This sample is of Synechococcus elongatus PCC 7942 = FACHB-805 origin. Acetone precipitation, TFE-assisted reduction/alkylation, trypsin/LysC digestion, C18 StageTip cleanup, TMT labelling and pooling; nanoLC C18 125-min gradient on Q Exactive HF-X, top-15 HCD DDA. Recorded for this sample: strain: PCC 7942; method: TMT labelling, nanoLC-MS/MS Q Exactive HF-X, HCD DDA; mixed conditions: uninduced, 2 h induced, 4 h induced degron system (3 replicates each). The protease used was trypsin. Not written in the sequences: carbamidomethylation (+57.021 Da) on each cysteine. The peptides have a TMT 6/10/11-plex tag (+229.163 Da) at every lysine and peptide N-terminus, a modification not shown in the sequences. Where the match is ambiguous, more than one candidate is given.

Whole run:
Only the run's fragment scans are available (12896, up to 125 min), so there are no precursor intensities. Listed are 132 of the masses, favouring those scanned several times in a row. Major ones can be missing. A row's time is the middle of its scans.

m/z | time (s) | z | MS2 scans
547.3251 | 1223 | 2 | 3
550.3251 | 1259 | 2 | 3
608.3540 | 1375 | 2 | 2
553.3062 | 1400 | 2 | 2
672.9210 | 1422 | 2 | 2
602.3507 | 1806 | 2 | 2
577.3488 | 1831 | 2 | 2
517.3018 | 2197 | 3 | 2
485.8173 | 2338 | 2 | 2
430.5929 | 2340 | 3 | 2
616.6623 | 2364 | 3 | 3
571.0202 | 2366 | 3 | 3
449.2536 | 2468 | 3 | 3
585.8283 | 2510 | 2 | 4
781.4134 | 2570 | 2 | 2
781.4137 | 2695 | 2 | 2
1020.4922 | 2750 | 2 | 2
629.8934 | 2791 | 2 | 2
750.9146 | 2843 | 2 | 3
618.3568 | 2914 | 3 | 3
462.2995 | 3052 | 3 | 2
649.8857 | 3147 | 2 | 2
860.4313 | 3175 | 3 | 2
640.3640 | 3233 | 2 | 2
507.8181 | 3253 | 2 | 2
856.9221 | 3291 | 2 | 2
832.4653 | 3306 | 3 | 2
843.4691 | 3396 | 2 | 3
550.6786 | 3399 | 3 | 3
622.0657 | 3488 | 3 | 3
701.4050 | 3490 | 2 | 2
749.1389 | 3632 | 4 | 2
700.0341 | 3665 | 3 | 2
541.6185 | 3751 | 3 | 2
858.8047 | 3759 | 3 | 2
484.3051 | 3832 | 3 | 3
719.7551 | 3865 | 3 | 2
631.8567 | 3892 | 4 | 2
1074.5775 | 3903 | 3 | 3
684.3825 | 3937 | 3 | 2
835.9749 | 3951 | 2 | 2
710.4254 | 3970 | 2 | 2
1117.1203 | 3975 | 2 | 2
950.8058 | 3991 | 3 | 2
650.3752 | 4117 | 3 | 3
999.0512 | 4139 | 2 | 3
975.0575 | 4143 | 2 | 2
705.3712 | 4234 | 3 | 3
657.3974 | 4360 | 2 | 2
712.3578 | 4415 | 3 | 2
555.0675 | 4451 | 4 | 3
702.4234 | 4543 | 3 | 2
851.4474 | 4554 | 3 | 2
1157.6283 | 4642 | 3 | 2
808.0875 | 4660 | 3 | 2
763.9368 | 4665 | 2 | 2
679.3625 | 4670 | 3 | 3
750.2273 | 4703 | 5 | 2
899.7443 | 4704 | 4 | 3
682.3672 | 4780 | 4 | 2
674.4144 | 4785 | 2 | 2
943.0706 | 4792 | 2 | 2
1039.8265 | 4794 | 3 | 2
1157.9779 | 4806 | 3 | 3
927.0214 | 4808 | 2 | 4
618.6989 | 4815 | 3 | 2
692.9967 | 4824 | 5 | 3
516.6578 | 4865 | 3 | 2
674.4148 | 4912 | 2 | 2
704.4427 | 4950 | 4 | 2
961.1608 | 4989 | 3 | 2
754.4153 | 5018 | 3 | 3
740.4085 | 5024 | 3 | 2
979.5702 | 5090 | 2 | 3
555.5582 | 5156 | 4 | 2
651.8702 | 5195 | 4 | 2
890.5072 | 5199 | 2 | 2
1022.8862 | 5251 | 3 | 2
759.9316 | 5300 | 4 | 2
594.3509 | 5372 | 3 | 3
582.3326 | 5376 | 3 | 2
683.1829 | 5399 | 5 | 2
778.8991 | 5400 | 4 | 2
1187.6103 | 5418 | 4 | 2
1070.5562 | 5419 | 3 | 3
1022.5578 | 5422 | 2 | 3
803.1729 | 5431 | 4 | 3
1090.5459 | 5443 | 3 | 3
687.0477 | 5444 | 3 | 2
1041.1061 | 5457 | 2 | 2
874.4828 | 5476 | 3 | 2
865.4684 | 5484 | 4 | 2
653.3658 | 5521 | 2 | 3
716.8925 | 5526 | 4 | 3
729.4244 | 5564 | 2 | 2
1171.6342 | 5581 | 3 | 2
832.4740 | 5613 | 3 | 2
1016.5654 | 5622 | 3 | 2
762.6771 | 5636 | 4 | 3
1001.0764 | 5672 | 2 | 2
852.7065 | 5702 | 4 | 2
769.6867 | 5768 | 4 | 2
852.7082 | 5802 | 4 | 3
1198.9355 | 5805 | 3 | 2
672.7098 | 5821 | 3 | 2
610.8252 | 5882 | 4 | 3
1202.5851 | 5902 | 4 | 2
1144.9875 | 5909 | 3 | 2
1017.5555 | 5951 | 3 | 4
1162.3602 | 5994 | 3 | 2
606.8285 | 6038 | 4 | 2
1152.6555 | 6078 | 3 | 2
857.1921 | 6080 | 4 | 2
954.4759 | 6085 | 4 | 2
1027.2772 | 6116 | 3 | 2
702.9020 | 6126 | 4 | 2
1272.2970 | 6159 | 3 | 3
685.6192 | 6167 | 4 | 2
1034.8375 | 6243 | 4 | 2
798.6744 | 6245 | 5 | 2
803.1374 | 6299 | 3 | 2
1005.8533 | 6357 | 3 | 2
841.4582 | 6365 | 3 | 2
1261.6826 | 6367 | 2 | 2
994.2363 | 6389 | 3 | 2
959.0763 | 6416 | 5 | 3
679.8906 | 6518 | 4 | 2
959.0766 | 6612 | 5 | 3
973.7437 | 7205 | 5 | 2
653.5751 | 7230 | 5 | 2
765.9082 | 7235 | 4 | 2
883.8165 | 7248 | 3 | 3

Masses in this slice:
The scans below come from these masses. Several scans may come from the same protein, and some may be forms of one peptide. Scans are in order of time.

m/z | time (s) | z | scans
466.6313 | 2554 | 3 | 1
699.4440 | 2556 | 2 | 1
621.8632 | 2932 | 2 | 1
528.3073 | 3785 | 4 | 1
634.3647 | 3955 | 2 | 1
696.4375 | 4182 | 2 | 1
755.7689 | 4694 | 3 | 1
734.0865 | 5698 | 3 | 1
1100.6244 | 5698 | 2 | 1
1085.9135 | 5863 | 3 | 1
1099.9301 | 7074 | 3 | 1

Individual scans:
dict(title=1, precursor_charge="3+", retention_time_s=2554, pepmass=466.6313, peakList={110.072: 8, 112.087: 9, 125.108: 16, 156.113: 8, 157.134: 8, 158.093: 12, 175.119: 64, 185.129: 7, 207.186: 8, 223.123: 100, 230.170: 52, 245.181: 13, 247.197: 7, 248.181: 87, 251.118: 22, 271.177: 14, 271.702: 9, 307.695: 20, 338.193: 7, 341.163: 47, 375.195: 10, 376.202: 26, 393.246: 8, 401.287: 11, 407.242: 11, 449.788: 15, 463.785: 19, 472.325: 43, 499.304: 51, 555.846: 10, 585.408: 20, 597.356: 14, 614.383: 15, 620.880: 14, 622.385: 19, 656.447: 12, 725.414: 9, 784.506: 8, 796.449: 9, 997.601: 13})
Identified fragments: {"175.119": "y1", "230.170": "tag ion", "499.304": "b7++", "472.325": "y4", "585.408": "y5", "307.695": "b3++", "463.785": "b6++", "614.383": "b3", "597.356": "b3-NH3", "271.177": "y2-NH3", "997.601": "b7", "656.447": "y6", "158.093": "y1-NH3", "407.242": "b5++", "401.287": "y3", "555.846": "b8++", "725.414": "b4-NH3", "796.449": "b5-NH3", "112.087": "imm R-NH3", "157.134": "internal AI-CO", "784.506": "y7", "185.129": "internal AI"}
Top candidate: LRDQAIAIIR - 99%
From: Carbamoyl phosphate synthase large chain (carB, Q31QC6)

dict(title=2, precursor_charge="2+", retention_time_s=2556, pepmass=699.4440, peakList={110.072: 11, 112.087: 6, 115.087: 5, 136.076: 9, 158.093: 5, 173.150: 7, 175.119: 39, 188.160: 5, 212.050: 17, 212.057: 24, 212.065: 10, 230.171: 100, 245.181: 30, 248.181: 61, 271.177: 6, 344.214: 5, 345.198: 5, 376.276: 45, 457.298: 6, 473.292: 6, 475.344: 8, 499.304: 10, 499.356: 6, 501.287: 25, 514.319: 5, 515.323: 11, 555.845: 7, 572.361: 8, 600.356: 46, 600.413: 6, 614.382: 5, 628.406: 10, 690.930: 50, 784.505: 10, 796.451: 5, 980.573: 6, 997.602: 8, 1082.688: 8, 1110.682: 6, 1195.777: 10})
The same neutral mass as scan 1, in a different charge state and at about the same time. The peaks in common include scan 1's b3, b7, b7++, b8++, y1 and y7.
Identified fragments: {"230.171": "tag ion", "690.930": "precursor-NH3++", "175.119": "y1", "499.304": "b7++", "784.505": "y7", "997.602": "b7", "1082.688": "a8", "555.845": "b8++", "112.087": "imm R-NH3", "1110.682": "b8", "271.177": "y2-NH3", "499.356": "b2", "980.573": "b7-NH3", "796.451": "b5-NH3", "158.093": "y1-NH3", "614.382": "b3"}
Top candidate: LRDQAIAIIR - 99%
From: Carbamoyl phosphate synthase large chain (carB, Q31QC6)

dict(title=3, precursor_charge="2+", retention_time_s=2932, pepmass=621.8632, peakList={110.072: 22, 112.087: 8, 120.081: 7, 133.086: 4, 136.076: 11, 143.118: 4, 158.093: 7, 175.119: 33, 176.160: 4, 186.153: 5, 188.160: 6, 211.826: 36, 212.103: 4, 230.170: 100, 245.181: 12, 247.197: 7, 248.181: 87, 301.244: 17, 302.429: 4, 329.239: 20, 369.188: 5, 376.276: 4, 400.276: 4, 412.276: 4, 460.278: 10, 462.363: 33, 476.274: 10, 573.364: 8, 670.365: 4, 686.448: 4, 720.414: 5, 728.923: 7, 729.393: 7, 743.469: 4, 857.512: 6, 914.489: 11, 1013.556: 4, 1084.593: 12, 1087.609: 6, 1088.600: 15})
Identified fragments: {"230.170": "tag ion", "175.119": "y1", "329.239": "b1", "301.244": "a1", "914.489": "y9", "460.278": "b2", "573.364": "b3", "112.087": "imm R-NH3", "158.093": "y1-NH3", "857.512": "b7", "369.188": "y3-NH3", "743.469": "b5", "670.365": "y7", "686.448": "b4", "212.103": "internal GGP"}
Top candidate: VMILGGGPNR - 99%
From: Carbamoyl phosphate synthase large chain (carB, Q31QC6)

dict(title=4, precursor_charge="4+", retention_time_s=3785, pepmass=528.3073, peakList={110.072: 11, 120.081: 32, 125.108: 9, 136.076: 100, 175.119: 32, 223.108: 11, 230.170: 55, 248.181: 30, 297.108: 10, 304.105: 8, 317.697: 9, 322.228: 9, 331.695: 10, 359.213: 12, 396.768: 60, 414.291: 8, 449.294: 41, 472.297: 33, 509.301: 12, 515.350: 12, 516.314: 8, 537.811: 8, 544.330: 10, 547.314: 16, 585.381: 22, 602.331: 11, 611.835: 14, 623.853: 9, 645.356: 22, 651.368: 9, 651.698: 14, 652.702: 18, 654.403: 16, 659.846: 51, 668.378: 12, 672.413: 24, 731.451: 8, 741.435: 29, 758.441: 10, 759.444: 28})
Identified fragments: {"396.768": "y4++", "230.170": "tag ion", "659.846": "b9++", "120.081": "imm F", "175.119": "y1", "645.356": "b3-NH3", "547.314": "y7++", "611.835": "y8++", "515.350": "y2-NH3", "509.301": "b6++", "668.378": "y9++", "602.331": "b8++", "331.695": "b3++", "758.441": "b4-NH3", "516.314": "b2-NH3", "537.811": "b7++"}
Top candidate: FREILEGEDFLKR - 99%
From: Carbamoyl phosphate synthase large chain (carB, Q31QC6)

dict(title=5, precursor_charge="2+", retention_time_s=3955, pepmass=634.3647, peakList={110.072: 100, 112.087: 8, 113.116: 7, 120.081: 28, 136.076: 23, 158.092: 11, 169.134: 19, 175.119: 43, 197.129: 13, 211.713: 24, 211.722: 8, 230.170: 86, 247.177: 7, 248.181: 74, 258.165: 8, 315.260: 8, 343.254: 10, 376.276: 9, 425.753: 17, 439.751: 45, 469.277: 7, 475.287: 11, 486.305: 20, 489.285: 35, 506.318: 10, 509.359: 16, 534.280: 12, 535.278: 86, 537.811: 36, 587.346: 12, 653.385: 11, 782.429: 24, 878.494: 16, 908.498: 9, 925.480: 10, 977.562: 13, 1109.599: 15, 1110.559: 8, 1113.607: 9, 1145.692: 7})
Identified fragments: {"230.170": "tag ion", "175.119": "y1", "120.081": "imm F", "782.429": "b4", "136.076": "imm Y", "486.305": "y4", "653.385": "b3", "158.092": "y1-NH3", "506.318": "b2", "343.254": "b1", "925.480": "y7", "315.260": "a1", "112.087": "imm R-NH3", "469.277": "y4-NH3"}
Top candidate: LYFEPLTR - 99%
From: Carbamoyl phosphate synthase large chain (carB, Q31QC6)

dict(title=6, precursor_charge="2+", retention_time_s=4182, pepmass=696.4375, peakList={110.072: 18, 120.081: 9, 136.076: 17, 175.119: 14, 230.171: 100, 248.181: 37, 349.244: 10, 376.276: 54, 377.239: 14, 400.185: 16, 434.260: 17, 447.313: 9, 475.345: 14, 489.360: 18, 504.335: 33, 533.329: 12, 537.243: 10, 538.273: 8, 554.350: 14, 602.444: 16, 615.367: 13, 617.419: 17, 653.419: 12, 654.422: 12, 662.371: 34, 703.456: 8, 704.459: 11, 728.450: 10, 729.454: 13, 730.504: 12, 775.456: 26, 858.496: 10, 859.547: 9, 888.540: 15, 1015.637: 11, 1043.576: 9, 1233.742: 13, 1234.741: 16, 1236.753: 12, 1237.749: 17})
Identified fragments: {"230.171": "tag ion", "376.276": "y1", "662.371": "b4", "504.335": "y3", "775.456": "b5", "617.419": "y4", "434.260": "b2", "888.540": "b6", "377.239": "b1", "533.329": "b3", "730.504": "y5", "1015.637": "y8", "349.244": "a1", "120.081": "imm F", "859.547": "y6", "447.313": "y2"}
Top candidate: FGVELIGAK - 99%
From: Carbamoyl phosphate synthase large chain (carB, Q31QC6)

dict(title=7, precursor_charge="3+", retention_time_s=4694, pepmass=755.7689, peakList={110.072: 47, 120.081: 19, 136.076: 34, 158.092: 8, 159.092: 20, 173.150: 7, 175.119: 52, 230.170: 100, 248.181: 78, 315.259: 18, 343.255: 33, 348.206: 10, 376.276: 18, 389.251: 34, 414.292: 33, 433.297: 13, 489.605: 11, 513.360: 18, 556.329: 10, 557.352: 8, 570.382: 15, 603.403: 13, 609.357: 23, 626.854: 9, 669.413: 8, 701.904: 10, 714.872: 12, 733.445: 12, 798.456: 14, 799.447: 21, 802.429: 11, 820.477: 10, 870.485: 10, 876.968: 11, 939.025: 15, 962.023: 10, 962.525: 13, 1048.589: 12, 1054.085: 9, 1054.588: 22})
Identified fragments: {"230.170": "tag ion", "175.119": "y1", "389.251": "y3", "136.076": "imm Y", "343.255": "b1", "414.292": "b2", "609.357": "y8++", "513.360": "b3", "315.259": "a1", "939.025": "b13++", "570.382": "b4", "962.525": "y15++ M+1", "733.445": "b5", "1048.589": "b8", "876.968": "y13++", "820.477": "b6", "962.023": "y15++", "158.092": "y1-NH3"}
Top candidate: LAVGYSLDELKNDITR - 99%
From: Carbamoyl phosphate synthase large chain (carB, Q31QC6)

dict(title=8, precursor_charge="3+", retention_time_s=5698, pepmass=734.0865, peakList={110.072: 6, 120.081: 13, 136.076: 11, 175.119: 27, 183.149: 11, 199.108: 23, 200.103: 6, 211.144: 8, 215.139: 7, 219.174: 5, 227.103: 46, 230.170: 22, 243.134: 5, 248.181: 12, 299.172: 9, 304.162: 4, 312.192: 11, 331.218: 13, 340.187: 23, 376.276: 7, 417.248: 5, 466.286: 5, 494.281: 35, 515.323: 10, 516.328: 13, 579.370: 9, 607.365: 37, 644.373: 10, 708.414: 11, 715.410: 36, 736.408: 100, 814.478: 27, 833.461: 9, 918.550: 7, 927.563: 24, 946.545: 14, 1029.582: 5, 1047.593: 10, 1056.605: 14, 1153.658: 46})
Identified fragments: {"736.408": "b4", "227.103": "internal EP", "1153.658": "y10", "607.365": "b3", "715.410": "y6", "494.281": "b2", "814.478": "y7", "175.119": "y1", "927.563": "y8", "199.108": "internal TP", "340.187": "internal IEP", "230.170": "tag ion", "1056.605": "y9", "946.545": "b6", "331.218": "b1", "183.149": "internal PL-CO", "312.192": "internal PLT", "136.076": "imm Y", "708.414": "a4", "1047.593": "b7", "644.373": "y5", "833.461": "b5", "579.370": "a3", "299.172": "internal VAQ", "211.144": "internal PL", "215.139": "internal LT", "918.550": "a6", "200.103": "internal AQ", "417.248": "y3", "466.286": "a2", "243.134": "internal IE", "1029.582": "b7-H2O", "304.162": "y2"}
Top candidate: TYIEPLTPELVAQVIER - 99%
From: Carbamoyl phosphate synthase large chain (carB, Q31QC6)

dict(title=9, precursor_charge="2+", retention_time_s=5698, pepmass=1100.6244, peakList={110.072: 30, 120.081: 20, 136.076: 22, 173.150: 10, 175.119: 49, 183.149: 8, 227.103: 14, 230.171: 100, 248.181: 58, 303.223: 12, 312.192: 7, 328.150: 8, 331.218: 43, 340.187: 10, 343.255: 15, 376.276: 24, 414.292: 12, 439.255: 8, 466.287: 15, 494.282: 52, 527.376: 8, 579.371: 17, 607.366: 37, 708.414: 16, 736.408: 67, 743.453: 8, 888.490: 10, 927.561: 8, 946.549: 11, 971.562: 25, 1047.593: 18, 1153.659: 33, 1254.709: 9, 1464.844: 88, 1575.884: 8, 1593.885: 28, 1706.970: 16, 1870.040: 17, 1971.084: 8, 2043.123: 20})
Same neutral mass as scan 8, in a different charge state and at about the same time. The peaks in common include that scan's b2, b3, b4, b6, b7, y1, y8 and y10.
Identified fragments: {"230.171": "tag ion", "1464.844": "y13", "736.408": "b4", "494.282": "b2", "175.119": "y1", "331.218": "b1", "607.366": "b3", "1153.659": "y10", "1593.885": "y14", "136.076": "imm Y", "1047.593": "b7", "579.371": "a3", "1870.040": "y16", "708.414": "a4", "1706.970": "y15", "466.287": "a2", "227.103": "internal EP", "303.223": "a1", "946.549": "b6", "340.187": "internal IEP", "1254.709": "y11", "927.561": "y8", "328.150": "internal TPE", "1575.884": "y14-H2O", "439.255": "internal PELV", "312.192": "internal PLT"}
Top candidate: TYIEPLTPELVAQVIER - 99%
From: Carbamoyl phosphate synthase large chain (carB, Q31QC6)

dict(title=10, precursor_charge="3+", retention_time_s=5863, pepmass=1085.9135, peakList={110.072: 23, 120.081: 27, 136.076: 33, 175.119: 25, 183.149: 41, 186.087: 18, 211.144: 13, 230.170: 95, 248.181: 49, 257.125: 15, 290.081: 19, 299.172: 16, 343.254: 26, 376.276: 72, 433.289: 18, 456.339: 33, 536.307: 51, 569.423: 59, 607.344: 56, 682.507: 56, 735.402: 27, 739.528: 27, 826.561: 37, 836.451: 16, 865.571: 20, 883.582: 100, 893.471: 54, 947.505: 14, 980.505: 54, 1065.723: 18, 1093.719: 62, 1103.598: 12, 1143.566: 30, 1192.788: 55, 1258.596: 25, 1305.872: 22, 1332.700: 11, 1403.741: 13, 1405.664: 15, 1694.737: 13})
Identified fragments: {"883.582": "b7", "230.170": "tag ion", "376.276": "y1", "1093.719": "b9", "569.423": "b3", "607.344": "y3", "682.507": "b4", "1192.788": "b10", "980.505": "y7", "893.471": "y6", "536.307": "y2", "183.149": "internal PI-CO", "826.561": "b6", "136.076": "imm Y", "456.339": "b2", "1143.566": "y8", "120.081": "imm F", "735.402": "y4", "739.528": "b5", "343.254": "b1", "1258.596": "y9", "1305.872": "b11", "865.571": "b7-H2O", "290.081": "internal CE", "186.087": "internal GQ", "1065.723": "a9", "299.172": "internal IGQ", "836.451": "y5", "1405.664": "y10", "257.125": "internal GQA", "1694.737": "y12", "211.144": "internal PI"}
Top candidate: ILLLGSGPIVIGQACEFDYSGTQACK - 99%
From: Carbamoyl phosphate synthase large chain (carB, Q31QC6)

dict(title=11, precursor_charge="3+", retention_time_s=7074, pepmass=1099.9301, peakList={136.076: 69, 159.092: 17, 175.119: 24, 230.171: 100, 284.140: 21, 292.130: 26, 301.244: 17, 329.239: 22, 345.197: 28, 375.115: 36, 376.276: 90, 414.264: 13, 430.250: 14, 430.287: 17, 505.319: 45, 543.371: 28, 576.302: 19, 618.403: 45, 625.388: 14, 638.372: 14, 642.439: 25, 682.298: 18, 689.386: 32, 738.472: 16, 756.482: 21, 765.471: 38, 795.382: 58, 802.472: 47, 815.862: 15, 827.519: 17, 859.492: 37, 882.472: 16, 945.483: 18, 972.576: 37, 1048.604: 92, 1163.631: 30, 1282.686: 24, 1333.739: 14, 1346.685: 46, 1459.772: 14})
Identified fragments: {"230.171": "tag ion", "1048.604": "y6", "376.276": "y1", "136.076": "imm Y", "802.472": "b5", "1346.685": "b11", "618.403": "y3", "505.319": "y2", "765.471": "y4", "859.492": "b6", "972.576": "b7", "375.115": "internal SDGD", "689.386": "b4", "1163.631": "y7", "292.130": "internal YQ", "1282.686": "b11-CH4SO", "284.140": "internal PW", "576.302": "b3", "159.092": "imm W", "738.472": "b5-CH4SO", "1459.772": "b12", "625.388": "b4-CH4SO", "1333.739": "y9"}
Top candidate: QAM(ox)LLGLSDGDIYQLTGIDPWFLEK - 90%
From: Carbamoyl phosphate synthase large chain (carB, Q31QC6)

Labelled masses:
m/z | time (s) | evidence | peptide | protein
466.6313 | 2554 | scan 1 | LRDQAIAIIR | carB
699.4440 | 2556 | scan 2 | LRDQAIAIIR | carB
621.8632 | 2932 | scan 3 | VMILGGGPNR | carB
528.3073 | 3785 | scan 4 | FREILEGEDFLKR | carB
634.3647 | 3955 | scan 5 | LYFEPLTR | carB
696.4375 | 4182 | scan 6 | FGVELIGAK | carB
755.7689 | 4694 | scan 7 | LAVGYSLDELKNDITR | carB
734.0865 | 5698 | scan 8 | TYIEPLTPELVAQVIER | carB
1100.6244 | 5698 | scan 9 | TYIEPLTPELVAQVIER | carB
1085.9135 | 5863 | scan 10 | ILLLGSGPIVIGQACEFDYSGTQACK | carB
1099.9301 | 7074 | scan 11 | QAM(ox)LLGLSDGDIYQLTGIDPWFLEK | carB

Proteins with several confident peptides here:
- Scans 1, 2, 3, 4, 5, 6, 7, 8, 9, 10 and 11: 9 peptides of Carbamoyl phosphate synthase large chain (carB, Q31QC6). These scans cover residues 10-35, 64-80, 111-119, 265-274, 327-342, 440-477, 575-584 and 629-636 of its 1097 residues.